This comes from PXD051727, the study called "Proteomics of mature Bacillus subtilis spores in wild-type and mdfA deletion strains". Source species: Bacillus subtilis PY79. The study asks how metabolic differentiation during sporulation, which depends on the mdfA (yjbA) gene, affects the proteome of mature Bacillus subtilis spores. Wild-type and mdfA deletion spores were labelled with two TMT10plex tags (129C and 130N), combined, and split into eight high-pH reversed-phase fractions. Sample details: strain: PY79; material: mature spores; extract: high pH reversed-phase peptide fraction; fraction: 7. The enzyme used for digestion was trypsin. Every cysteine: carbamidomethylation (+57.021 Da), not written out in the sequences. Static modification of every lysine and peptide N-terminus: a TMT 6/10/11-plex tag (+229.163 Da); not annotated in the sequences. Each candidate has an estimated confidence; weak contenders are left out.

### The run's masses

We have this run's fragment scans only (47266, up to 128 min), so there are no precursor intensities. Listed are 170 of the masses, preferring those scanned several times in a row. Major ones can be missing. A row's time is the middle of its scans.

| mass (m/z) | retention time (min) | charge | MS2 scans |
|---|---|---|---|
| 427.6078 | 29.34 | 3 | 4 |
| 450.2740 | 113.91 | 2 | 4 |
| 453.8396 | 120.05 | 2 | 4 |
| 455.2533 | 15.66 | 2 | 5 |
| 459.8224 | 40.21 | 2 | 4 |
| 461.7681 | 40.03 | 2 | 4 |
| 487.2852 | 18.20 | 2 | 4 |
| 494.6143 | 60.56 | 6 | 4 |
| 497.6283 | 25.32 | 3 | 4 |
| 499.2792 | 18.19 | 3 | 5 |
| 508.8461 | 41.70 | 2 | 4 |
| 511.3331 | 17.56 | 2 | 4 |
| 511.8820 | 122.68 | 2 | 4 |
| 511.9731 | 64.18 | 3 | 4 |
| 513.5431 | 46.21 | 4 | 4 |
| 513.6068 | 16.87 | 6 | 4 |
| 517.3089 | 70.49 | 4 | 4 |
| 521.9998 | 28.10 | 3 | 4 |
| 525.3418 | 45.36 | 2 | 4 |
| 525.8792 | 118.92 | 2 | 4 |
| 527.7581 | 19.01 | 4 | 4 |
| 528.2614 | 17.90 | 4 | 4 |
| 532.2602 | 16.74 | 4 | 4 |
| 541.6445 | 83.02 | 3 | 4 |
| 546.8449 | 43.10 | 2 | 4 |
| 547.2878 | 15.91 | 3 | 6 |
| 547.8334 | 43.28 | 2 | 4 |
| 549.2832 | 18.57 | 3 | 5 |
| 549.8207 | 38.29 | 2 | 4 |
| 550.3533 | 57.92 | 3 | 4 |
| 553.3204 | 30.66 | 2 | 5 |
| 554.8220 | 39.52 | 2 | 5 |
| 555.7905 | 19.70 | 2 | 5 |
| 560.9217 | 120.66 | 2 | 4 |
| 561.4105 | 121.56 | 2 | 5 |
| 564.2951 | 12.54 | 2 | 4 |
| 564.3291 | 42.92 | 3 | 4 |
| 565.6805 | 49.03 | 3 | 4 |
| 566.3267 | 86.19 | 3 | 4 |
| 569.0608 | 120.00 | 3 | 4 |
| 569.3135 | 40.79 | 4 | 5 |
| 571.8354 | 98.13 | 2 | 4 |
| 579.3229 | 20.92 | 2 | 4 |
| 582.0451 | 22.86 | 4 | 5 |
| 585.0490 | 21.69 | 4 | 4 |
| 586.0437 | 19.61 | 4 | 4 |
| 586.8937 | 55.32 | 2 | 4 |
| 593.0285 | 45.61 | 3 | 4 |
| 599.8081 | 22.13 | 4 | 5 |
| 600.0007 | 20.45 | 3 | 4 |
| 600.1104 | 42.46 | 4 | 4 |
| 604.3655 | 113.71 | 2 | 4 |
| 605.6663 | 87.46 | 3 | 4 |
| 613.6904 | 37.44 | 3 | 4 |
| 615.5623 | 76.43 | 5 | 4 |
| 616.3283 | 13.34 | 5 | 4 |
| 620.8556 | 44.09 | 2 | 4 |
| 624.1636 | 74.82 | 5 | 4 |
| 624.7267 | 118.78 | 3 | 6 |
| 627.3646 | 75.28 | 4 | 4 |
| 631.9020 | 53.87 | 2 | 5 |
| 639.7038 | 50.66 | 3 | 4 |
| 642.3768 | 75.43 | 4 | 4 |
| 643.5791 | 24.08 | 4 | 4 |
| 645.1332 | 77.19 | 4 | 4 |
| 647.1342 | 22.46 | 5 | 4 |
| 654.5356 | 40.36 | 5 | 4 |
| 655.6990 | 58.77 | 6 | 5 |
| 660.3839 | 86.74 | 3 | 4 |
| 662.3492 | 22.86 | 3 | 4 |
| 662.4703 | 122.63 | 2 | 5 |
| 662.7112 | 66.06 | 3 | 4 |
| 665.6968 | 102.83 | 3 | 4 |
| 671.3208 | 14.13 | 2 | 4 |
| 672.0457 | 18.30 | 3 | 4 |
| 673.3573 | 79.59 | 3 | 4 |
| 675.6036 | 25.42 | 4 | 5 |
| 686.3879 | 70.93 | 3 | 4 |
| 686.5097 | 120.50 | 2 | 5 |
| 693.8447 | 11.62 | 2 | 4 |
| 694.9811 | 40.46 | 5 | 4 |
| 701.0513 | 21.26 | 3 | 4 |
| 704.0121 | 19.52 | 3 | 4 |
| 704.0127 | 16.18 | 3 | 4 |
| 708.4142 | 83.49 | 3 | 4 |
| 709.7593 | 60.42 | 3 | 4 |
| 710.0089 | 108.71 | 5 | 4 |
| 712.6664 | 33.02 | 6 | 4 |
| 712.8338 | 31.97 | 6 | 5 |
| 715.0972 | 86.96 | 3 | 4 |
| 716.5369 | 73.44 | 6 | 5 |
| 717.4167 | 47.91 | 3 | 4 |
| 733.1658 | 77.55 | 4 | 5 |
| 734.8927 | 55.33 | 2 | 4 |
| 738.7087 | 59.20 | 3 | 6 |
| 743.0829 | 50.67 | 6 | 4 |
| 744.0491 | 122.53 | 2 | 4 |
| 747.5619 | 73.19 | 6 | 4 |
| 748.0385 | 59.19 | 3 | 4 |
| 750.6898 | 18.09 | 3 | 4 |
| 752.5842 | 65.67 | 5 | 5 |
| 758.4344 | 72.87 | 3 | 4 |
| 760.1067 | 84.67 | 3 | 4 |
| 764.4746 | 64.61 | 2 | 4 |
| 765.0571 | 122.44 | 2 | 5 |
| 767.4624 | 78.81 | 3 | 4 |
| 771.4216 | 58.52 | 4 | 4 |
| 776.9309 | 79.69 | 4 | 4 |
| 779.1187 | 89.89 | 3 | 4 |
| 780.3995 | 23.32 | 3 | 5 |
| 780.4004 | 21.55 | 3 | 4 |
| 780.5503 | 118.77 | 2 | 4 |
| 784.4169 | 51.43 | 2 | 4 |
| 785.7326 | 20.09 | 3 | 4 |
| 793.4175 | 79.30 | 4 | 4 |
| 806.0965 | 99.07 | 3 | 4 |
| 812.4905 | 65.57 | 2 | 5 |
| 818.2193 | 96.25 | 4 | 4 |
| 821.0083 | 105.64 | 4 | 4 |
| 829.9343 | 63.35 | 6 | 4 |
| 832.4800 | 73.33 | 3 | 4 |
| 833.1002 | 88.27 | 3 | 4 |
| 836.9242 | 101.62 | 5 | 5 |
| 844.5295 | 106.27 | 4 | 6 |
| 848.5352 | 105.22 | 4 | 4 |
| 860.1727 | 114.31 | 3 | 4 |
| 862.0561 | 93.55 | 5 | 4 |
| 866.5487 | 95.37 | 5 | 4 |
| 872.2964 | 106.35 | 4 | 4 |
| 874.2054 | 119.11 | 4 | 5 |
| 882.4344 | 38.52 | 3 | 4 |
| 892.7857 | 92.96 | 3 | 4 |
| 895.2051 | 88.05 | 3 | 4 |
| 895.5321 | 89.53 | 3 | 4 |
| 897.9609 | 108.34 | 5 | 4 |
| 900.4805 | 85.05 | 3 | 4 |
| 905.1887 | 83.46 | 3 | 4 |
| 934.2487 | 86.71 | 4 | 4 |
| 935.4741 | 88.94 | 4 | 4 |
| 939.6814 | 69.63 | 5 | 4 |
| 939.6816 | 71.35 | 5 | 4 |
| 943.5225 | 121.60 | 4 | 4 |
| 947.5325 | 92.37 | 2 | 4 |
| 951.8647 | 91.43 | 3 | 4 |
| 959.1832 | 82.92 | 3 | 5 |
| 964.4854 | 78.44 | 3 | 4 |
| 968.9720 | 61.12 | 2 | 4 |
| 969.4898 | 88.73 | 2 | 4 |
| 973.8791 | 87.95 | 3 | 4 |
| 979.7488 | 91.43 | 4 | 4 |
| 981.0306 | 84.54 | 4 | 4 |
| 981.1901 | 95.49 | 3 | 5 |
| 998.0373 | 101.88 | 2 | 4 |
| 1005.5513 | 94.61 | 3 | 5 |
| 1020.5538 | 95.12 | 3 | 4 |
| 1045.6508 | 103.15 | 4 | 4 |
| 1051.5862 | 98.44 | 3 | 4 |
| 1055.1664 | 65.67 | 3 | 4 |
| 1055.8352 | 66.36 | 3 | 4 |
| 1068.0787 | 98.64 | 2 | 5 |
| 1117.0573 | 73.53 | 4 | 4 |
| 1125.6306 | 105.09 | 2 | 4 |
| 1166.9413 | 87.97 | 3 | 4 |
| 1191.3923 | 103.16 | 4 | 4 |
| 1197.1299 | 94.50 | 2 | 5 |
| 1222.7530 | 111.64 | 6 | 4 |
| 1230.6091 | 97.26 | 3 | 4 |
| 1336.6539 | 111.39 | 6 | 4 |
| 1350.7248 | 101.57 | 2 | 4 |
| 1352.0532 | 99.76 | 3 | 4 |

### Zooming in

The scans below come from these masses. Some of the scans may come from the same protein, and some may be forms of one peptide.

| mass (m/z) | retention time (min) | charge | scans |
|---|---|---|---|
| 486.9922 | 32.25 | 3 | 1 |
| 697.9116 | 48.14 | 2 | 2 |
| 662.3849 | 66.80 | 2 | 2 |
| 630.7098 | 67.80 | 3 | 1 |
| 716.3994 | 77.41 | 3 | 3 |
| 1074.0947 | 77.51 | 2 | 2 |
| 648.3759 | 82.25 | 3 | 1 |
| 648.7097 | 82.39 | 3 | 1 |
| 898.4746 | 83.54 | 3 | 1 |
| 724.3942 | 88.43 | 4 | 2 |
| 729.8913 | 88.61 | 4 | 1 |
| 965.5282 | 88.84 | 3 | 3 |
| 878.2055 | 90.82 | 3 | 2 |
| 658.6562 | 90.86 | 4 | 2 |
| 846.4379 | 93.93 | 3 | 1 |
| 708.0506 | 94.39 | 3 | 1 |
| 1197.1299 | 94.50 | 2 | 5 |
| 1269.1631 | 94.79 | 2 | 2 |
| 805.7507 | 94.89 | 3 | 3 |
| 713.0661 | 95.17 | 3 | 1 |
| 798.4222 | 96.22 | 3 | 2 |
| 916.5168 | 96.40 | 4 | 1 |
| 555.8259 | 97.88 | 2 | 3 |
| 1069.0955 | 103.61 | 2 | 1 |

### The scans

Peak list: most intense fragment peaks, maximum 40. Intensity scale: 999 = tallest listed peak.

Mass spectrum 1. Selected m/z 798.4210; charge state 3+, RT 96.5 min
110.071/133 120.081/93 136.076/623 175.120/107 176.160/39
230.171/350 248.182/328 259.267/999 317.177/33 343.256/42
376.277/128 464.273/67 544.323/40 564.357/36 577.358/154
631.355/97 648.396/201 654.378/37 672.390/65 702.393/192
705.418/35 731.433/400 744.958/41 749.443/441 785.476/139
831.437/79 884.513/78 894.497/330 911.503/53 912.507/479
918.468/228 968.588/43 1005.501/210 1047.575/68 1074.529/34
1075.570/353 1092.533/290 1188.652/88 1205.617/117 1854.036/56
Annotated peaks: 136.076 Imm-Y, 912.507 b6, 749.443 b5, 731.433 b5-H2O, 1075.570 b7, 230.171 whole tag, 894.497 b6-H2O, 1092.533 y11, 918.468 y9, 1005.501 y10, 648.396 b4, 702.393 y7, 577.358 b3, 1205.617 y12, 175.120 y1, 631.355 y6, 1188.652 b8, 831.437 y8, 884.513 a6, 1047.575 a7, 464.273 b2, 544.323 y5, 1074.529 y11-H2O
Candidate sequences: {"YALATYYLLSSSEASANLAR": 0.99}
Source protein: Glutamyl-tRNA(Gln) amidotransferase subunit A (gatA, O06491)

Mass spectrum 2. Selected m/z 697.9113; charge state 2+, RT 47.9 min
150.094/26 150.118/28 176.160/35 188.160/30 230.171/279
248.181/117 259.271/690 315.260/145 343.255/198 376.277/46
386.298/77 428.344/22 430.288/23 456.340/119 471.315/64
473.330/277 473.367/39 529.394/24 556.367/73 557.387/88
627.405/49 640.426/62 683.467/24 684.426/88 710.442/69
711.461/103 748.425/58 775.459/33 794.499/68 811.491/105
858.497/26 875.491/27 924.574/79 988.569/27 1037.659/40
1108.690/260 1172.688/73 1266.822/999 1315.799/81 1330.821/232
Annotated peaks: 230.171 whole tag, 473.330 y2, 343.255 b1, 315.260 a1, 456.340 b2, 711.461 b5-CH4SO, 557.387 b3, 556.367 y3-CH4SO, 640.426 b4-CH4SO, 627.405 y4-CH4SO, 376.277 y1, 775.459 b5, 875.491 y6-CH4SO, 988.569 y7-CH4SO, 858.497 b6-CH4SO, 529.394 a3, 428.344 a2
Candidate sequences: {"LLTM(+15.99)AM(+15.99)PK": 0.99}
Source protein: ATP phosphoribosyltransferase (hisG, O34520)

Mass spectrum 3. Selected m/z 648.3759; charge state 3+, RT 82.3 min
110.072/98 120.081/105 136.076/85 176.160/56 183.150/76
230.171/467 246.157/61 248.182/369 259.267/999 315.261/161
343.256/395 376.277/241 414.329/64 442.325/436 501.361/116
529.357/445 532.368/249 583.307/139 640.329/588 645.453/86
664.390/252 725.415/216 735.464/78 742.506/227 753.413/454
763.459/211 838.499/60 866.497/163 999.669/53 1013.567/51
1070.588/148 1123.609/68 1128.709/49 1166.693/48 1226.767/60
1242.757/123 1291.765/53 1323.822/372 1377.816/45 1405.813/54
Annotated peaks: 640.329 b4, 230.171 whole tag, 753.413 b5, 532.368 y3, 376.277 y1, 742.506 y5, 725.415 a5, 866.497 b6, 1070.588 b8, 583.307 b3, 120.081 Imm-F, 110.072 Imm-H, 645.453 y4, 838.499 a6, 1013.567 b7
Candidate sequences: {"SEHGLLFGMPIGVK": 0.99}
Source protein: Glutamyl-tRNA(Gln) amidotransferase subunit A (gatA, O06491)

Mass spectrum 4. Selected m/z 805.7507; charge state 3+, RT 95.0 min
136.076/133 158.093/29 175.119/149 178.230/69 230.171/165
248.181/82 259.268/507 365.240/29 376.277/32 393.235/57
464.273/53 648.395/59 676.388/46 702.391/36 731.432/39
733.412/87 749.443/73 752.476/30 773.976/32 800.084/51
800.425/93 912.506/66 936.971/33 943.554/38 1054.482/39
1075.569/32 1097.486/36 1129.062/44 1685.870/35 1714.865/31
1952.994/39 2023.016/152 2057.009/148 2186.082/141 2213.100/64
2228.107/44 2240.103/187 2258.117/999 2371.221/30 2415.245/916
Annotated peaks: 2415.245 prec, 230.171 whole tag, 2023.016 y19, 175.119 y1, 2057.009 b17, 136.076 Imm-Y, 800.425 prec-NH3(3+) M+1, 749.443 b5, 912.506 b6, 648.395 b4, 393.235 b1, 464.273 b2, 800.084 prec-NH3(3+), 731.432 b5-H2O, 1097.486 y11-NH3, 702.391 y7, 1075.569 b7, 158.093 y1-NH3, 365.240 a1
Candidate sequences: {"YALATYYLLSSSEASANLAR and a sodium ion in place of a proton (+21.982 Da), position not fixed by the fragments": 0.40, "something else": 0.60}
Source protein: Glutamyl-tRNA(Gln) amidotransferase subunit A (gatA, O06491), if the peptide is right

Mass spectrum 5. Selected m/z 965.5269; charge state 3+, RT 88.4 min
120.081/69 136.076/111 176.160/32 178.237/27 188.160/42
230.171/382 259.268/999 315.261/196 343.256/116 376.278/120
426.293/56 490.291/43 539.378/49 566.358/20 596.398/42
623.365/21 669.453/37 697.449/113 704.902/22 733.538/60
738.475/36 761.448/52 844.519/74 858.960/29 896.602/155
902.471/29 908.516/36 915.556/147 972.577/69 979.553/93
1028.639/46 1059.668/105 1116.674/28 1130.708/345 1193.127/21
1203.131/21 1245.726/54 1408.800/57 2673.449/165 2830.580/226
Annotated peaks: 230.171 whole tag, 1130.708 y5, 315.261 a1, 896.602 y3, 915.556 b7-CH4SO, 376.278 y1, 343.256 b1, 697.449 b5-CH4SO, 136.076 Imm-Y, 1059.668 y4, 979.553 b7, 844.519 b6-CH4SO, 120.081 Imm-F, 733.538 y2, 1408.800 y7, 426.293 b2-CH4SO, 1245.726 y6, 761.448 b5, 539.378 b3-CH4SO, 1028.639 b8-CH4SO, 490.291 b2, 596.398 b4-CH4SO, 908.516 b6, 704.902 y7(2+), 623.365 y6(2+)
Candidate sequences: {"IM(+15.99)LGTFALSSGYYDAYYKK": 0.99}
Source protein: Glutamyl-tRNA(Gln) amidotransferase subunit A (gatA, O06491)

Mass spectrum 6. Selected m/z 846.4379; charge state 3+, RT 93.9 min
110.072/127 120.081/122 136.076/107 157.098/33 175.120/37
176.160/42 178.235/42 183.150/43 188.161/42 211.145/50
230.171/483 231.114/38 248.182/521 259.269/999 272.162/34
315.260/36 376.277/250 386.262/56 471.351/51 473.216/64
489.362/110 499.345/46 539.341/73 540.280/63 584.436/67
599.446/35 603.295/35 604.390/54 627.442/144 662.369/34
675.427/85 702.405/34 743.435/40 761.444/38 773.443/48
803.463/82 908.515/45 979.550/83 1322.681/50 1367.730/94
Compared with scan 5, this peptide measures about 357.27 Da lighter. Shared peaks include scan 5's b5, b6, b7 and y1. Moved by the same mass: scan 5's y3 to 539.341 (y2 here), y4 to 702.405 (y3 here), y5 to 773.443 (y4 here).
Annotated peaks: 230.171 whole tag, 376.277 y1, 120.081 Imm-F, 136.076 Imm-Y, 979.550 b7, 539.341 y2, 773.443 y4, 908.515 b6, 743.435 b5-H2O, 761.444 b5, 315.260 a1, 702.405 y3
Candidate sequences: {"IM(+15.99)LGTFALSSGYYDAYYK": 0.90}
Source protein: Glutamyl-tRNA(Gln) amidotransferase subunit A (gatA, O06491)

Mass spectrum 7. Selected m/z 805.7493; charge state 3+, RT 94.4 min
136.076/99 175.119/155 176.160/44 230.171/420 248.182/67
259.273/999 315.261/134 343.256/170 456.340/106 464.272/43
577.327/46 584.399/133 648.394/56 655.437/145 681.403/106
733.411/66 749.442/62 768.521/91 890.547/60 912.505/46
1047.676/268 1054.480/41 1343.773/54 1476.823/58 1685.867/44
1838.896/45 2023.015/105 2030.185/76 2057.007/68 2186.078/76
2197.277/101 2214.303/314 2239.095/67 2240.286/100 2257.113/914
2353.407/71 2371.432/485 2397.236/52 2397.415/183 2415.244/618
Annotated peaks: 2415.244 prec, 230.171 whole tag, 175.119 y1, 2023.015 y19, 136.076 Imm-Y, 2057.007 b17, 749.442 b5, 648.394 b4, 912.505 b6, 1838.896 y17, 464.272 b2
Candidate sequences: {"YALATYYLLSSSEASANLAR + a sodium ion in place of a proton (+21.982 Da) (site open)": 0.40, "something else": 0.60}
Source protein: Glutamyl-tRNA(Gln) amidotransferase subunit A (gatA, O06491), if the peptide is right

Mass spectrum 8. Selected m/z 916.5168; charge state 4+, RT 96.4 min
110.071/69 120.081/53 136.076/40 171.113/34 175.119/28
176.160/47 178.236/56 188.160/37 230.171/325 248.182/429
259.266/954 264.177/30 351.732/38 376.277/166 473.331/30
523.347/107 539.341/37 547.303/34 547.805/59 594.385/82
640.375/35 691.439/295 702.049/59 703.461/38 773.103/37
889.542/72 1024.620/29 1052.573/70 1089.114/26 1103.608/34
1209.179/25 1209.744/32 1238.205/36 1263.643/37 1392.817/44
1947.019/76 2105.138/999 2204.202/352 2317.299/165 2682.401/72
Annotated peaks: 230.171 whole tag, 691.439 y4, 376.277 y1, 523.347 y2, 594.385 y3, 889.542 y6, 1052.573 b11(2+), 702.049 b11(3+), 547.805 b5(2+) M+1, 120.081 Imm-F, 136.076 Imm-Y, 351.732 b2(2+), 547.303 b5(2+)
Candidate sequences: {"KDFEDVFEKYDVIVGPTTPTPAFK at M+3": 0.90}
Source protein: Glutamyl-tRNA(Gln) amidotransferase subunit A (gatA, O06491)

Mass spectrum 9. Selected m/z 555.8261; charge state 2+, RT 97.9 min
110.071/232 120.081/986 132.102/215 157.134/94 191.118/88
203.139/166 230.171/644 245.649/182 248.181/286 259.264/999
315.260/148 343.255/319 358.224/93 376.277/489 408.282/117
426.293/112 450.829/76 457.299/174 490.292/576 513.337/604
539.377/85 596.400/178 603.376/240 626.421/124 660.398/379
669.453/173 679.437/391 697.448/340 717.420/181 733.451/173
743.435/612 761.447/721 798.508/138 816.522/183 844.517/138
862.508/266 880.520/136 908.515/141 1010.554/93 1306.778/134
Against scan 5, this peptide measures about 1783.92 Da lighter. Recurring here: that scan's b1, b2, b5 and b6.
Annotated peaks: 120.081 Imm-F, 761.447 b5, 230.171 whole tag, 743.435 b5-H2O, 490.292 b2, 660.398 b4, 697.448 b5-CH4SO, 343.255 b1, 603.376 b3, 132.102 y1, 596.400 b4-CH4SO, 733.451 a5, 203.139 y2, 315.260 a1, 908.515 b6, 844.517 b6-CH4SO, 880.520 a6, 426.293 b2-CH4SO, 539.377 b3-CH4SO
Candidate sequences: {"IM(+15.99)LGTFAL": 0.99}
Source protein: Glutamyl-tRNA(Gln) amidotransferase subunit A (gatA, O06491)

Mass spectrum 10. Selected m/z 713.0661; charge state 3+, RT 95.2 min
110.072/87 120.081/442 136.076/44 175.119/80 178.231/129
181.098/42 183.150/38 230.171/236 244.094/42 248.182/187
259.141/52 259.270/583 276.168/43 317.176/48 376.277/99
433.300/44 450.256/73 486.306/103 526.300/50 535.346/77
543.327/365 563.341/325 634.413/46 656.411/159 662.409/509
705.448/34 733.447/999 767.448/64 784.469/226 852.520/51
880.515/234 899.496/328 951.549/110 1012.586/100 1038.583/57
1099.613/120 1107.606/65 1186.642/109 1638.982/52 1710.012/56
Annotated peaks: 733.447 b5, 662.409 b4, 120.081 Imm-F, 543.327 y5, 899.496 y8, 563.341 b3, 230.171 whole tag, 880.515 b6, 784.469 y7, 656.411 y6, 1099.613 y10, 951.549 b7, 1186.642 y11, 486.306 y4, 1012.586 y9, 175.119 y1, 535.346 a3, 450.256 b2, 1107.606 b9-H2O, 767.448 y7-NH3, 1038.583 b8, 259.141 y2-NH3, 852.520 a6, 526.300 y5-NH3, 634.413 a4, 136.076 Imm-Y, 276.168 y2, 244.094 DQ internal, 705.448 a5
Candidate sequences: {"YGLVAFASSLDQIGPITR": 0.99}
Source protein: Glutamyl-tRNA(Gln) amidotransferase subunit A (gatA, O06491)

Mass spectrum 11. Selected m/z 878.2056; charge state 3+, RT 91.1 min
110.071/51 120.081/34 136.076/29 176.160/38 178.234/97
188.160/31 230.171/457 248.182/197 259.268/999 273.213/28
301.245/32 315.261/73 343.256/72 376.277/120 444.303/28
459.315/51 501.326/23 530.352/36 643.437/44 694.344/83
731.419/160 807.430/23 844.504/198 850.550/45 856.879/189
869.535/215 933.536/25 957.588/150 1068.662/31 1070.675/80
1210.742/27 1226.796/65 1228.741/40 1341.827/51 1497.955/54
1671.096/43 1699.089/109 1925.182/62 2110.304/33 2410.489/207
Annotated peaks: 230.171 whole tag, 869.535 y6-CH4SO, 844.504 b6, 731.419 b5, 957.588 b7, 376.277 y1, 1699.089 b12, 1070.675 b8, 315.261 a1, 343.256 b1, 1226.796 y7-CH4SO, 1925.182 b14, 1497.955 y10-CH4SO, 1341.827 b11, 459.315 y2-CH4SO, 643.437 y4-CH4SO, 1671.096 a12, 1228.741 b10, 530.352 y3-CH4SO, 444.303 b2, 1210.742 b10-H2O, 933.536 y6, 501.326 b3
Candidate sequences: {"LTGTELIITGIKPELAM(+15.99)K at M+1": 0.99}
Source protein: Blue-light photoreceptor (pfyP, O34627)

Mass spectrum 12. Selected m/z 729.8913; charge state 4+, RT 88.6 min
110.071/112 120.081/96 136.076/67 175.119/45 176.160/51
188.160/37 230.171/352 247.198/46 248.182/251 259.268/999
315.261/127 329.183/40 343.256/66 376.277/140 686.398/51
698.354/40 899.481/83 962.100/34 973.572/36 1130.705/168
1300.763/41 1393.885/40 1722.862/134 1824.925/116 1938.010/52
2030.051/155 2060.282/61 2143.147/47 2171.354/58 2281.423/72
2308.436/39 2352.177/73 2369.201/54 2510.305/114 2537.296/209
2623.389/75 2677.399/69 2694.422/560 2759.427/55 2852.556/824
Annotated peaks: 230.171 whole tag, 1130.705 y5, 376.277 y1, 1722.862 b14-CH4SO, 315.261 a1, 1824.925 y11, 2510.305 y18-CH4SO, 120.081 Imm-F, 136.076 Imm-Y, 343.256 b1, 1938.010 y12
Candidate sequences: {"IM(+15.99)LGTFALSSGYYDAYYKK + a sodium ion in place of a proton (+21.982 Da) (site open)": 0.40, "something else": 0.60}
Source protein: Glutamyl-tRNA(Gln) amidotransferase subunit A (gatA, O06491), if the peptide is right

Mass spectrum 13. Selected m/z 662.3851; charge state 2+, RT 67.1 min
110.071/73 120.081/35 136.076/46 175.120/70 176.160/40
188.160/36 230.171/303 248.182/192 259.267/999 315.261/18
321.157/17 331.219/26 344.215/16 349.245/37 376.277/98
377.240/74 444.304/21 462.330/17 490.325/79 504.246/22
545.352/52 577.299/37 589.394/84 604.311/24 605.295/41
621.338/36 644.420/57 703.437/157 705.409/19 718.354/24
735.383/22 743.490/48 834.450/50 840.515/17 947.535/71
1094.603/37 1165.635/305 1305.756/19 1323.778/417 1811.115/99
Annotated peaks: 230.171 whole tag, 703.437 b4, 589.394 b3, 490.325 b2, 377.240 b1, 947.535 y8, 175.120 y1, 834.450 y7, 136.076 Imm-Y, 349.245 a1, 621.338 y5, 120.081 Imm-F, 604.311 y5-NH3, 718.354 y6-NH3, 735.383 y6, 462.330 a2, 321.157 y2-NH3
Candidate sequences: {"FIVNPVSYR": 0.99}
Source protein: ATP phosphoribosyltransferase (hisG, O34520)

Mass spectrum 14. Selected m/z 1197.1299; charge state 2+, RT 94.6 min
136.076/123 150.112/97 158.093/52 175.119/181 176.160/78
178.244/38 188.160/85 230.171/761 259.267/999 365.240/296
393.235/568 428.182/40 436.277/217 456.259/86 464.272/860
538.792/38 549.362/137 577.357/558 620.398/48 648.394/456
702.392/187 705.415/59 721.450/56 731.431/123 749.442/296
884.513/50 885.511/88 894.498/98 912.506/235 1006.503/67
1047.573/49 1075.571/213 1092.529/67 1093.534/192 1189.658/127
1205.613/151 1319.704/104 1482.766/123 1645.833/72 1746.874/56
Same neutral mass as scan 1, at another charge, but 2 min earlier. The peaks in common include that scan's b4, b5, b6, b7, y1, y7, y11 and y12.
Annotated peaks: 464.272 b2, 230.171 whole tag, 393.235 b1, 577.357 b3, 648.394 b4, 749.442 b5, 365.240 a1, 912.506 b6, 436.277 a2, 1075.571 b7, 702.392 y7, 175.119 y1, 1205.613 y12, 549.362 a3, 136.076 Imm-Y, 731.431 b5-H2O, 894.498 b6-H2O, 456.259 y4-NH3, 1092.529 y11, 721.450 a5, 158.093 y1-NH3, 884.513 a6, 1047.573 a7, 620.398 a4, 428.182 TYY internal
Candidate sequences: {"YALATYYLLSSSEASANLAR": 0.99}
Source protein: Glutamyl-tRNA(Gln) amidotransferase subunit A (gatA, O06491)

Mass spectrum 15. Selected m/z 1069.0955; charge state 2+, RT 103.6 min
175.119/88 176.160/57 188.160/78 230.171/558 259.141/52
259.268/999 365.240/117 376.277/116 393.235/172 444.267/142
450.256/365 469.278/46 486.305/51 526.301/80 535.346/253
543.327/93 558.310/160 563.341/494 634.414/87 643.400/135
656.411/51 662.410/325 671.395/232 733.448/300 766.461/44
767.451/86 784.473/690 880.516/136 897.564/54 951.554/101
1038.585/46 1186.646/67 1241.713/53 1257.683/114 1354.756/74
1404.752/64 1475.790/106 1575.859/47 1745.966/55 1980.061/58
Same neutral mass as scan 10, at another charge, but 8 min later. Recurring here: that scan's b7, b8, y1, y4, y5, y6, y7 and y11.
Annotated peaks: 784.473 y7, 230.171 whole tag, 563.341 b3, 450.256 b2, 662.410 b4, 733.448 b5, 535.346 a3, 393.235 b1, 880.516 b6, 365.240 a1, 1257.683 y12, 1475.790 y14, 951.554 b7, 543.327 y5, 175.119 y1, 634.414 a4, 526.301 y5-NH3, 1186.646 y11, 1404.752 y13, 259.141 y2-NH3, 486.305 y4, 656.411 y6, 1038.585 b8, 469.278 y4-NH3, 766.461 y7-H2O
Candidate sequences: {"YGLVAFASSLDQIGPITR": 0.99}
Source protein: Glutamyl-tRNA(Gln) amidotransferase subunit A (gatA, O06491)
Likely also present: VDNLIIGGGLAYTFVK/2 at m/z 1069.64, with 376.277 y1, 444.267 b2, 558.310 b3, 671.395 b4, 897.564 b6, 1241.713 y10

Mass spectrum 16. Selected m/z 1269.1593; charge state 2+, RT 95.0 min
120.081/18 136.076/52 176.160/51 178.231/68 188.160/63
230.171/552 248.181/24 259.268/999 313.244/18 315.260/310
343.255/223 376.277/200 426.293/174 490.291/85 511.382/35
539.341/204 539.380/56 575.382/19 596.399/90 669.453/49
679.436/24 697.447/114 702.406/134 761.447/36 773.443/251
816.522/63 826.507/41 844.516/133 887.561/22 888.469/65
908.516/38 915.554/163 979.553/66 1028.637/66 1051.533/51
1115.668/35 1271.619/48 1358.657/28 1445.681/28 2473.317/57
The same neutral mass as scan 6, in a different charge state. Recurring here: that scan's b5, b6, b7, y1, y2, y3 and y4.
Annotated peaks: 230.171 whole tag, 315.260 a1, 773.443 y4, 343.255 b1, 539.341 y2, 376.277 y1, 426.293 b2-CH4SO, 915.554 b7-CH4SO, 702.406 y3, 844.516 b6-CH4SO, 697.447 b5-CH4SO, 596.399 b4-CH4SO, 490.291 b2, 979.553 b7, 1028.637 b8-CH4SO, 888.469 y5, 539.380 b3-CH4SO, 136.076 Imm-Y, 1051.533 y6, 1271.619 y8, 908.516 b6, 761.447 b5, 1115.668 b9-CH4SO, 1358.657 y9, 1445.681 y10, 575.382 a3, 120.081 Imm-F
Candidate sequences: {"IM(+15.99)LGTFALSSGYYDAYYK": 0.99}
Source protein: Glutamyl-tRNA(Gln) amidotransferase subunit A (gatA, O06491)

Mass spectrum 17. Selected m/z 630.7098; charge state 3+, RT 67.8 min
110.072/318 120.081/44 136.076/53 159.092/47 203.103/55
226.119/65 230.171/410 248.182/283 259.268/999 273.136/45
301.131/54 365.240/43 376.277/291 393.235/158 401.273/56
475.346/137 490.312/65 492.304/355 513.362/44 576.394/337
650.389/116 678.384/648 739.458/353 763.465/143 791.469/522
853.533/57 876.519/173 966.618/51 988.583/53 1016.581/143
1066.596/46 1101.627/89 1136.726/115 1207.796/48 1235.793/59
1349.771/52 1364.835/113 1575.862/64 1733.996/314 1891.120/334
Annotated peaks: 230.171 whole tag, 376.277 y1, 393.235 b1, 136.076 Imm-Y, 120.081 Imm-F, 365.240 a1
Candidate sequences: {"YIKDFGFGQK": 0.60, "something else": 0.40}
Source protein: Stage V sporulation protein D (spoVD, Q03524), if the peptide is right

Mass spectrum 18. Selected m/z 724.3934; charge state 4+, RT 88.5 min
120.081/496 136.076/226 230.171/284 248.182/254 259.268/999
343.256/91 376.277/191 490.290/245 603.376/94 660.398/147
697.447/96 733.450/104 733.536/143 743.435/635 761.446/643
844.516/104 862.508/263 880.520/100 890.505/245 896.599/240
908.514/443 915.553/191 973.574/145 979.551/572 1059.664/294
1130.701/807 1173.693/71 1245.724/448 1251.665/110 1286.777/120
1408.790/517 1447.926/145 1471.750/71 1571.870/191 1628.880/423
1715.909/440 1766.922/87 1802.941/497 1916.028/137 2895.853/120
The same neutral mass as scan 5, in a different charge state and at about the same time. The peaks in common include that scan's b7, y1, y2, y3, y4, y5, y6 and y7.
Annotated peaks: 1130.701 y5, 761.446 b5, 743.435 b5-H2O, 979.551 b7, 1408.790 y7, 1802.941 y11, 120.081 Imm-F, 1245.724 y6, 908.514 b6, 1715.909 y10, 1628.880 y9, 1059.664 y4, 230.171 whole tag, 490.290 b2, 890.505 b6-H2O, 896.599 y3, 136.076 Imm-Y, 1571.870 y8, 915.553 b7-CH4SO, 376.277 y1, 660.398 b4, 733.536 y2, 1916.028 y12, 733.450 a5, 844.516 b6-CH4SO, 880.520 a6, 697.447 b5-CH4SO, 603.376 b3, 343.256 b1
Candidate sequences: {"IM(+15.99)LGTFALSSGYYDAYYKK": 0.99}
Source protein: Glutamyl-tRNA(Gln) amidotransferase subunit A (gatA, O06491)

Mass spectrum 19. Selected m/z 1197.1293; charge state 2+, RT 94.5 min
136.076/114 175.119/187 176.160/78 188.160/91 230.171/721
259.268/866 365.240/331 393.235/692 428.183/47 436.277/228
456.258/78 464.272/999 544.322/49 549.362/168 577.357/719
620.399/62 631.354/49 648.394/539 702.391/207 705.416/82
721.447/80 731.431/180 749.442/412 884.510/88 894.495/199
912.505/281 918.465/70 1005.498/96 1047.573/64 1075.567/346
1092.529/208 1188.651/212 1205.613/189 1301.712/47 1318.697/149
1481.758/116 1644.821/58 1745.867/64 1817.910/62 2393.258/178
Same precursor as scan 14 and at about the same time. Shared peaks include that scan's b4, b5, b6, b7, y1, y7, y11 and y12.
Annotated peaks: 464.272 b2, 230.171 whole tag, 577.357 b3, 393.235 b1, 648.394 b4, 749.442 b5, 1075.567 b7, 365.240 a1, 912.505 b6, 436.277 a2, 1188.651 b8, 1092.529 y11, 702.391 y7, 894.495 b6-H2O, 1205.613 y12, 175.119 y1, 731.431 b5-H2O, 2393.258 prec, 549.362 a3, 1318.697 y13, 1481.758 y14, 136.076 Imm-Y, 1005.498 y10, 884.510 a6, 721.447 a5, 456.258 y4-NH3, 918.465 y9, 1745.867 y16, 1047.573 a7, 620.399 a4, 1644.821 y15, 631.354 y6, 544.322 y5, 428.183 TYY internal
Candidate sequences: {"YALATYYLLSSSEASANLAR": 0.99}
Source protein: Glutamyl-tRNA(Gln) amidotransferase subunit A (gatA, O06491)

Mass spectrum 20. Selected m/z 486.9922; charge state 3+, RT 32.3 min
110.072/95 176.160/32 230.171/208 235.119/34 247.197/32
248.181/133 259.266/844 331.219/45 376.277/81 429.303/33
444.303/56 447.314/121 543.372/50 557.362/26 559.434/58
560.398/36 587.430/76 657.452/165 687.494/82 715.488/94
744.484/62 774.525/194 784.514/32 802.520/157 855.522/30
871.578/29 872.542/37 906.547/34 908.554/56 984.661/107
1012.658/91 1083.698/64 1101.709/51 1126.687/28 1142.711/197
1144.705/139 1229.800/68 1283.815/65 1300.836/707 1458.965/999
Annotated peaks: 1458.965 prec, 230.171 whole tag, 774.525 a3, 657.452 y4, 802.520 b3, 447.314 y2, 984.661 a5, 715.488 b2, 1012.658 b5, 687.494 a2, 376.277 y1, 587.430 b1, 1083.698 b6, 744.484 y5, 559.434 a1, 543.372 y3-NH3, 872.542 y6, 560.398 y3, 429.303 y2-H2O, 784.514 b3-H2O, 855.522 y6-NH3
Candidate sequences: {"KQSPIAK": 0.99}
Source protein: Stage V sporulation protein D (spoVD, Q03524)

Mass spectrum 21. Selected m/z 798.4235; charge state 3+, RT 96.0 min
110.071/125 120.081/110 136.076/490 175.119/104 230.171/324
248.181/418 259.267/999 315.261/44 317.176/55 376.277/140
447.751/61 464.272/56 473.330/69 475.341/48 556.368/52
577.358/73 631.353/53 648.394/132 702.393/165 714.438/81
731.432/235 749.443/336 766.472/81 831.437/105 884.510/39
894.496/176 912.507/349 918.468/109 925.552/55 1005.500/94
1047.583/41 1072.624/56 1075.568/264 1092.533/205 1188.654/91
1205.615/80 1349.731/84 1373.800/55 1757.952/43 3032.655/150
The same neutral mass as scan 14, in a different charge state. Shared peaks include that scan's b4, b5, b6, b7, y1, y7, y11 and y12.
Annotated peaks: 136.076 Imm-Y, 912.507 b6, 749.443 b5, 230.171 whole tag, 1075.568 b7, 731.432 b5-H2O, 1092.533 y11, 894.496 b6-H2O, 702.393 y7, 648.394 b4, 918.468 y9, 831.437 y8, 175.119 y1, 1005.500 y10, 1188.654 b8, 1205.615 y12, 577.358 b3, 464.272 b2, 631.353 y6, 884.510 a6
Candidate sequences: {"YALATYYLLSSSEASANLAR": 0.99}
Source protein: Glutamyl-tRNA(Gln) amidotransferase subunit A (gatA, O06491)

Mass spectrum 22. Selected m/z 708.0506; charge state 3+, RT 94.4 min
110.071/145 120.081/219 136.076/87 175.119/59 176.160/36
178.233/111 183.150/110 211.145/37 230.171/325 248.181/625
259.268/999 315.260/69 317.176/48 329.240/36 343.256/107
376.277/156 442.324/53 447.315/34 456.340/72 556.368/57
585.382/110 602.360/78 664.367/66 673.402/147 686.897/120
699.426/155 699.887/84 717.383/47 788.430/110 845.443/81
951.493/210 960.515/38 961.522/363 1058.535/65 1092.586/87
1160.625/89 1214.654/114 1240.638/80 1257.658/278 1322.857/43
Annotated peaks: 961.522 b6, 230.171 whole tag, 120.081 Imm-F, 951.493 y8, 699.426 b4, 673.402 y6, 585.382 b3, 788.430 y7, 343.256 b1, 136.076 Imm-Y, 602.360 y5, 456.340 b2, 315.260 a1, 175.119 y1
Candidate sequences: {"ILENFDPIYDATVVQR": 0.99}
Source protein: Glutamyl-tRNA(Gln) amidotransferase subunit A (gatA, O06491)

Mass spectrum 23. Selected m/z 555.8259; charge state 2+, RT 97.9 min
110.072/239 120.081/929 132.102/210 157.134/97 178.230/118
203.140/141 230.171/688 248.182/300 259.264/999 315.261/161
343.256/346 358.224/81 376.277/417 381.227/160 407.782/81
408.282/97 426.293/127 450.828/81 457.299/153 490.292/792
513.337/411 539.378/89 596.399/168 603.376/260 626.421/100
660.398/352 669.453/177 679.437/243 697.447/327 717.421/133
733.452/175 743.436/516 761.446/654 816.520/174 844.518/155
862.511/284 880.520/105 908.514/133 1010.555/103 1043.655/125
The same precursor as scan 9 and at about the same time. Shared peaks include scan 9's b1, b2, b3, b4, b5, b6, y1 and y2.
Annotated peaks: 120.081 Imm-F, 490.292 b2, 230.171 whole tag, 761.446 b5, 743.436 b5-H2O, 660.398 b4, 343.256 b1, 697.447 b5-CH4SO, 603.376 b3, 132.102 y1, 733.452 a5, 596.399 b4-CH4SO, 315.261 a1, 844.518 b6-CH4SO, 203.140 y2, 908.514 b6, 426.293 b2-CH4SO, 880.520 a6, 539.378 b3-CH4SO
Candidate sequences: {"IM(+15.99)LGTFAL": 0.99}
Source protein: Glutamyl-tRNA(Gln) amidotransferase subunit A (gatA, O06491)

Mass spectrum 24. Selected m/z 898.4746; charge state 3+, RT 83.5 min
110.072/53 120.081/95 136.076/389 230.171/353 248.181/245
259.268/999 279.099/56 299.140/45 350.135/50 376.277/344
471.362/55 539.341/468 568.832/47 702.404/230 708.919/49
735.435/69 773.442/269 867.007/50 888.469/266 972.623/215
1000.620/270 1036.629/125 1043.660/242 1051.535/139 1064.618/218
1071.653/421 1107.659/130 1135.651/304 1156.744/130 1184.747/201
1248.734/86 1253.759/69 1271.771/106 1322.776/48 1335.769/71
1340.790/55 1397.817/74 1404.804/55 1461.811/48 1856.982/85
Against scan 16, this peptide measures about 156.10 Da heavier. Recurring here: scan 16's y1, y2, y3, y4, y5 and y6. Shifted by that mass: that scan's b6 to 1064.618 (b7 here), b7 to 1135.651 (b8 here).
Annotated peaks: 539.341 y2, 1071.653 b8-CH4SO, 136.076 Imm-Y, 230.171 whole tag, 376.277 y1, 1135.651 b8, 1000.620 b7-CH4SO, 773.442 y4, 888.469 y5, 702.404 y3, 1064.618 b7, 1051.535 y6, 1107.659 a8, 1271.771 b10-CH4SO, 120.081 Imm-F, 1248.734 b9, 1856.982 b15-CH4SO, 1335.769 b10, 279.099 YD internal, 1404.804 b11-H2O, 471.362 a2, 350.135 YDA internal, 1461.811 b12-H2O
Candidate sequences: {"RIM(+15.99)LGTFALSSGYYDAYYK": 0.99}
Source protein: Glutamyl-tRNA(Gln) amidotransferase subunit A (gatA, O06491)

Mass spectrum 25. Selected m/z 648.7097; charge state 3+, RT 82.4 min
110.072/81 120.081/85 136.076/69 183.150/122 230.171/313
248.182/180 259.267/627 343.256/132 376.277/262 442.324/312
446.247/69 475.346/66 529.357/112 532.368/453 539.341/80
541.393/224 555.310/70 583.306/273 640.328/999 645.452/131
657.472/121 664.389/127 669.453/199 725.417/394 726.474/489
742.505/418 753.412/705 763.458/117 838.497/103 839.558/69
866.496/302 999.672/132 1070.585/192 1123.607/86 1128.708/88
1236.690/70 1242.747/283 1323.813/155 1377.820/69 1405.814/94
Annotated peaks: 640.328 b4, 753.412 b5, 532.368 y3, 742.505 y5, 725.417 a5, 230.171 whole tag, 866.496 b6, 583.306 b3, 376.277 y1, 1070.585 b8, 645.452 y4, 838.497 a6, 120.081 Imm-F, 110.072 Imm-H, 555.310 a3, 446.247 b2, 475.346 y2
Candidate sequences: {"SEHGLLFGMPIGVK at M+1": 0.99}
Source protein: Glutamyl-tRNA(Gln) amidotransferase subunit A (gatA, O06491)

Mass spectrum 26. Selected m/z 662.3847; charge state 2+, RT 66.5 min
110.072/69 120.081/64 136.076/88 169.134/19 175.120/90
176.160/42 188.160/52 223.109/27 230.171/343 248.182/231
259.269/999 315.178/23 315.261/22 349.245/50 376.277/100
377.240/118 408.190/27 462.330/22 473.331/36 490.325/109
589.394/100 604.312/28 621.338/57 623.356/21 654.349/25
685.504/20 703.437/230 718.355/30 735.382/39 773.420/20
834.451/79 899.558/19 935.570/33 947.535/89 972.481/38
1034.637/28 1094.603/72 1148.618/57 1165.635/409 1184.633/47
The same precursor as scan 13. Shared peaks include that scan's b2, b3, b4, y1, y5, y6, y7 and y8.
Annotated peaks: 230.171 whole tag, 703.437 b4, 377.240 b1, 490.325 b2, 589.394 b3, 175.120 y1, 947.535 y8, 136.076 Imm-Y, 834.451 y7, 120.081 Imm-F, 621.338 y5, 349.245 a1, 735.382 y6, 718.355 y6-NH3, 604.312 y5-NH3, 408.190 y3-NH3, 462.330 a2, 899.558 b6
Candidate sequences: {"FIVNPVSYR": 0.99}
Source protein: ATP phosphoribosyltransferase (hisG, O34520)

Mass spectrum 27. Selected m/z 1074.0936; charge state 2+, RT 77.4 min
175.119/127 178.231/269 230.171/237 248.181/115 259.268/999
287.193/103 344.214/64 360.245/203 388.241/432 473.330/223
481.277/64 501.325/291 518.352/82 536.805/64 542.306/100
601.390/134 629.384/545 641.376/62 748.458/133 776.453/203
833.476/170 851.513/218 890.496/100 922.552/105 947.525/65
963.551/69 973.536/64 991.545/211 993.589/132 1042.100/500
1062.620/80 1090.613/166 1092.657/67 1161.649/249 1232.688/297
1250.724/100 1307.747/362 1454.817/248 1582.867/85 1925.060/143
Annotated peaks: 629.384 b4, 1042.100 prec-CH4SO(2+), 388.241 b2, 1307.747 y14-CH4SO, 1232.688 b11, 501.325 b3, 1161.649 b10, 1454.817 y15-CH4SO, 230.171 whole tag, 473.330 a3, 851.513 y8-CH4SO, 991.545 b8, 360.245 a2, 776.453 b5, 833.476 b6, 1090.613 b9, 601.390 a4, 748.458 a5, 993.589 y10-CH4SO, 175.119 y1, 922.552 y9-CH4SO, 287.193 b1, 1250.724 y13-CH4SO, 890.496 b7, 542.306 y5-CH4SO, 1582.867 y16-CH4SO, 1062.620 a9, 963.551 a8, 1092.657 y11-CH4SO, 973.536 b8-H2O, 481.277 PIVGN internal, 641.376 y6-CH4SO
Candidate sequences: {"GTIQFGGTVAAPIVGNIM(+15.99)R": 0.99}
Source protein: Stage V sporulation protein D (spoVD, Q03524)

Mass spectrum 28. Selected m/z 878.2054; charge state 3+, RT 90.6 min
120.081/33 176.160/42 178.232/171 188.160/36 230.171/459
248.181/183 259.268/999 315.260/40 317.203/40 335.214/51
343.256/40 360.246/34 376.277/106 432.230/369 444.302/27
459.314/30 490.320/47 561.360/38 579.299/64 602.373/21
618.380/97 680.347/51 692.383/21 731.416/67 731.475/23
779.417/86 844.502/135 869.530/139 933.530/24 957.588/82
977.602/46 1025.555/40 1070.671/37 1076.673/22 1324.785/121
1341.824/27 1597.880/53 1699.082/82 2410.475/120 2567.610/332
Annotated peaks: 230.171 whole tag, 869.530 y6-CH4SO, 844.502 b6, 376.277 y1, 957.588 b7, 1699.082 b12, 731.416 b5, 343.256 b1, 315.260 a1, 1070.671 b8, 459.314 y2-CH4SO, 444.302 b2, 1341.824 b11, 933.530 y6, 602.373 b4
Candidate sequences: {"LTGTELIITGIKPELAM(+15.99)K at M+1": 0.98}
Source protein: Blue-light photoreceptor (pfyP, O34627)

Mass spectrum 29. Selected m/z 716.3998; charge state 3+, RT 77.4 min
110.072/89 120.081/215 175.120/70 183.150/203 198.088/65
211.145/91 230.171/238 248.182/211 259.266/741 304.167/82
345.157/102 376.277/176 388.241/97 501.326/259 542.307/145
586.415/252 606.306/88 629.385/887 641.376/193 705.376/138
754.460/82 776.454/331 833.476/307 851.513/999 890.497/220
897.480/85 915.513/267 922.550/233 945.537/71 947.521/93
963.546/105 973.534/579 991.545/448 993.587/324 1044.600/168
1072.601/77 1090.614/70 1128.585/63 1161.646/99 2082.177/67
The same neutral mass as scan 27, at another charge and at about the same time. Recurring here: scan 27's b4, b5, b6, b7, b8, b9, b10 and y1.
Annotated peaks: 851.513 y8-CH4SO, 629.385 b4, 973.534 b8-H2O, 991.545 b8, 776.454 b5, 993.587 y10-CH4SO, 833.476 b6, 915.513 y8, 501.326 b3, 230.171 whole tag, 922.550 y9-CH4SO, 890.497 b7, 120.081 Imm-F, 183.150 PI-CO internal, 641.376 y6-CH4SO, 542.307 y5-CH4SO, 705.376 y6, 963.546 a8, 1161.646 b10, 388.241 b2, 211.145 PI internal, 606.306 y5, 754.460 y7-CH4SO, 1072.601 b9-H2O, 1090.614 b9, 175.120 y1
Candidate sequences: {"GTIQFGGTVAAPIVGNIM(+15.99)R": 0.99}
Source protein: Stage V sporulation protein D (spoVD, Q03524)

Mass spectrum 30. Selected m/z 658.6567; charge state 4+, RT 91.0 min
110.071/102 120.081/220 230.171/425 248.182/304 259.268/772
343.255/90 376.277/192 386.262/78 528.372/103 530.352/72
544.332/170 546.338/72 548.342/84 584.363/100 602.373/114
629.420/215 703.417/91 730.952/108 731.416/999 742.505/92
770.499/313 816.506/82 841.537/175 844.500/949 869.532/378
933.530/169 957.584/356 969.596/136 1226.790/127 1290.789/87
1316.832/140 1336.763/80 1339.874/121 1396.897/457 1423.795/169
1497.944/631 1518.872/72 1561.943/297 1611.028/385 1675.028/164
Annotated peaks: 731.416 b5, 844.500 b6, 1497.944 y10-CH4SO, 1396.897 y9-CH4SO, 230.171 whole tag, 1611.028 y11-CH4SO, 869.532 y6-CH4SO, 957.584 b7, 1561.943 y10, 629.420 TGIK internal, 376.277 y1, 841.537 b12-NH3(2+), 933.530 y6, 1675.028 y11, 1226.790 y7-CH4SO, 1339.874 y8-CH4SO, 602.373 b4, 730.952 y9(2+), 528.372 GIK internal, 584.363 b4-H2O, 703.417 a5, 343.255 b1, 1290.789 y7, 816.506 a6, 530.352 y3-CH4SO
Candidate sequences: {"LTGTELIITGIKPELAM(+15.99)K": 0.99}
Source protein: Blue-light photoreceptor (pfyP, O34627)

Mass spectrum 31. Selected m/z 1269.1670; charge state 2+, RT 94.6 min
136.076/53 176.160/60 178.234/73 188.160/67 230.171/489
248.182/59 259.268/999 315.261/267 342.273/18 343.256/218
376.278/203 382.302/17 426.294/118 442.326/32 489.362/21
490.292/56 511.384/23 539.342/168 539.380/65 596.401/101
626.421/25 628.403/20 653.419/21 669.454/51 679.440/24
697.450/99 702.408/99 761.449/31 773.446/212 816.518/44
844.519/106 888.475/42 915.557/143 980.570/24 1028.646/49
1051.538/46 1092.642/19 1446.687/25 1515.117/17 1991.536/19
The same precursor as scan 16 and at about the same time. Recurring here: that scan's b2, b5, y1, y2, y3, y4, y5 and y6.
Annotated peaks: 230.171 whole tag, 315.261 a1, 343.256 b1, 773.446 y4, 376.278 y1, 539.342 y2, 915.557 b7-CH4SO, 426.294 b2-CH4SO, 844.519 b6-CH4SO, 596.401 b4-CH4SO, 702.408 y3, 697.450 b5-CH4SO, 539.380 b3-CH4SO, 490.292 b2, 136.076 Imm-Y, 1028.646 b8-CH4SO, 1051.538 y6, 888.475 y5, 761.449 b5, 1092.642 b8
Candidate sequences: {"IM(+15.99)LGTFALSSGYYDAYYK": 0.90}
Source protein: Glutamyl-tRNA(Gln) amidotransferase subunit A (gatA, O06491)

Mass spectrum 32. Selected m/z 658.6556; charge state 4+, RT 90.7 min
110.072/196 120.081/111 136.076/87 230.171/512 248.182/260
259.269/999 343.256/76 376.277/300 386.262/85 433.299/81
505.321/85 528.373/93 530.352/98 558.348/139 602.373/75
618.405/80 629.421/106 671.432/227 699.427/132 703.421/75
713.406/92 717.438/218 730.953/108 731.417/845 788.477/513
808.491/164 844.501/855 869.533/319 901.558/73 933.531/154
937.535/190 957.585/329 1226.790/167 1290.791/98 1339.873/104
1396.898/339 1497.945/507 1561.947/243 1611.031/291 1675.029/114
The same precursor as scan 30 and at about the same time. Shared peaks include that scan's b6, b7, y1, y6, y7, y9(2+), y10 and y11.
Annotated peaks: 844.501 b6, 731.417 b5, 230.171 whole tag, 1497.945 y10-CH4SO, 1396.898 y9-CH4SO, 957.585 b7, 869.533 y6-CH4SO, 376.277 y1, 1611.031 y11-CH4SO, 1561.947 y10, 1226.790 y7-CH4SO, 933.531 y6, 1675.029 y11, 730.953 y9(2+), 629.421 TGIK internal, 1339.873 y8-CH4SO, 530.352 y3-CH4SO, 1290.791 y7, 528.373 GIK internal, 713.406 b5-H2O, 343.256 b1, 703.421 a5, 602.373 b4
Candidate sequences: {"LTGTELIITGIKPELAM(+15.99)K": 0.99}
Source protein: Blue-light photoreceptor (pfyP, O34627)

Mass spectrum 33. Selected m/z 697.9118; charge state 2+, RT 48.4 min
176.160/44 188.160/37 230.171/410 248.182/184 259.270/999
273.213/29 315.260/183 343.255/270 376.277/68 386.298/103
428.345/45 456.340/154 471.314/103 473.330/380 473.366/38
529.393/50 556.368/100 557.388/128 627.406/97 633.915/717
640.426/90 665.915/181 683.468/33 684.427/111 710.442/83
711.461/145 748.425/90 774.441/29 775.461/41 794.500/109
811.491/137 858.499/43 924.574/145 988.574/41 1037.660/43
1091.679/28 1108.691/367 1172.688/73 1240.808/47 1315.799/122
The same precursor as scan 2. Shared peaks include that scan's b1, b2, b3, b5, y1 and y2.
Annotated peaks: 230.171 whole tag, 473.330 y2, 343.255 b1, 315.260 a1, 665.915 prec-CH4SO(2+), 456.340 b2, 711.461 b5-CH4SO, 557.388 b3, 556.368 y3-CH4SO, 627.406 y4-CH4SO, 640.426 b4-CH4SO, 376.277 y1, 529.393 a3, 428.345 a2, 858.499 b6-CH4SO, 775.461 b5, 988.574 y7-CH4SO, 774.441 y5-CH4SO
Candidate sequences: {"LLTM(+15.99)AM(+15.99)PK": 0.99}
Source protein: ATP phosphoribosyltransferase (hisG, O34520)

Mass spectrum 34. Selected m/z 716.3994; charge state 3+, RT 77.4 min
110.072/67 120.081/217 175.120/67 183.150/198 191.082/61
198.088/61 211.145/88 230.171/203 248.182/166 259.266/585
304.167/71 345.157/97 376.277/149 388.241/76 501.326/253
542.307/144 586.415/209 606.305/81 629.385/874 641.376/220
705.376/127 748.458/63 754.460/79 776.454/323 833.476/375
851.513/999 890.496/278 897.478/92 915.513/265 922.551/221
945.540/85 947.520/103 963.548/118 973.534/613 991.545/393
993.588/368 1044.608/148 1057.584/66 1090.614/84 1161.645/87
Same precursor as scan 29 and at about the same time. The peaks in common include scan 29's b7, b8, b9, b10, y1, y5, y6 and y8.
Annotated peaks: 851.513 y8-CH4SO, 629.385 b4, 973.534 b8-H2O, 991.545 b8, 833.476 b6, 993.588 y10-CH4SO, 776.454 b5, 890.496 b7, 915.513 y8, 501.326 b3, 922.551 y9-CH4SO, 641.376 y6-CH4SO, 120.081 Imm-F, 230.171 whole tag, 183.150 PI-CO internal, 542.307 y5-CH4SO, 705.376 y6, 963.548 a8, 211.145 PI internal, 1161.645 b10, 1090.614 b9, 606.305 y5, 754.460 y7-CH4SO, 388.241 b2, 175.120 y1, 1057.584 y10, 748.458 a5
Candidate sequences: {"GTIQFGGTVAAPIVGNIM(+15.99)R": 0.99}
Source protein: Stage V sporulation protein D (spoVD, Q03524)

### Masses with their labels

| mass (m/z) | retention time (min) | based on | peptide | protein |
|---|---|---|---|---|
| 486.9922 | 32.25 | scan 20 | KQSPIAK | spoVD |
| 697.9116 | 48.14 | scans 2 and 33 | LLTM(+15.99)AM(+15.99)PK | hisG |
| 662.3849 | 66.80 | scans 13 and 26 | FIVNPVSYR | hisG |
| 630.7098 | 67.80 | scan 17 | YIKDFGFGQK (uncertain) | spoVD, if the peptide is right |
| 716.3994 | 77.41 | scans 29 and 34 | GTIQFGGTVAAPIVGNIM(+15.99)R | spoVD |
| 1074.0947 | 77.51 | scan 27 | GTIQFGGTVAAPIVGNIM(+15.99)R | spoVD |
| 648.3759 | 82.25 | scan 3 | SEHGLLFGMPIGVK | gatA |
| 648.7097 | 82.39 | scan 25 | SEHGLLFGMPIGVK at M+1 | gatA |
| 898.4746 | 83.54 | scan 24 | RIM(+15.99)LGTFALSSGYYDAYYK | gatA |
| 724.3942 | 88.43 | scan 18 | IM(+15.99)LGTFALSSGYYDAYYKK | gatA |
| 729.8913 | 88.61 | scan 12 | IM(+15.99)LGTFALSSGYYDAYYKK and a sodium ion in place of a proton (+21.982 Da), position not fixed by the fragments (only a guess) | gatA, if the peptide is right |
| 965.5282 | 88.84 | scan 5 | IM(+15.99)LGTFALSSGYYDAYYKK | gatA |
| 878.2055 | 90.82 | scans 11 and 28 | LTGTELIITGIKPELAM(+15.99)K at M+1 | pfyP |
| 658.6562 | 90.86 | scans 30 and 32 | LTGTELIITGIKPELAM(+15.99)K | pfyP |
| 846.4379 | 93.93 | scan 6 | IM(+15.99)LGTFALSSGYYDAYYK | gatA |
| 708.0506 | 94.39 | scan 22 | ILENFDPIYDATVVQR | gatA |
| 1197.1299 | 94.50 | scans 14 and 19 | YALATYYLLSSSEASANLAR | gatA |
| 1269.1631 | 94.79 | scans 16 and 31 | IM(+15.99)LGTFALSSGYYDAYYK | gatA |
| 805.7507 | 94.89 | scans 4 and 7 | YALATYYLLSSSEASANLAR and a sodium ion in place of a proton (+21.982 Da), position not fixed by the fragments (only a guess) | gatA, if the peptide is right |
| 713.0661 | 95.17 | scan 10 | YGLVAFASSLDQIGPITR | gatA |
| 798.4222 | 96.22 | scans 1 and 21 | YALATYYLLSSSEASANLAR | gatA |
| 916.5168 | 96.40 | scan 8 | KDFEDVFEKYDVIVGPTTPTPAFK at M+3 | gatA |
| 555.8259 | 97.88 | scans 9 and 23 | IM(+15.99)LGTFAL | gatA |
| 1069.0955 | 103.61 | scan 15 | YGLVAFASSLDQIGPITR | gatA |

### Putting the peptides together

- Scans 1, 3, 5, 6, 8, 9, 10, 14, 15, 16, 18, 19, 21, 22, 23, 24, 25 and 31: 9 peptides of Glutamyl-tRNA(Gln) amidotransferase subunit A (gatA, O06491). These scans cover residues 66-79, 95-110, 201-218, 304-323, 358-377 and 387-410 of its 485 residues. Scans 4, 7 and 12 may belong here too.
- Scans 2, 13, 26 and 33: 2 peptides of ATP phosphoribosyltransferase (hisG, O34520). These scans cover residues 4-11 and 182-190 of its 213 residues.
- Scans 20, 27, 29 and 34: 2 peptides of Stage V sporulation protein D (spoVD, Q03524). These scans cover residues 452-458 and 539-557 of its 646 residues. Scan 17 may belong here too.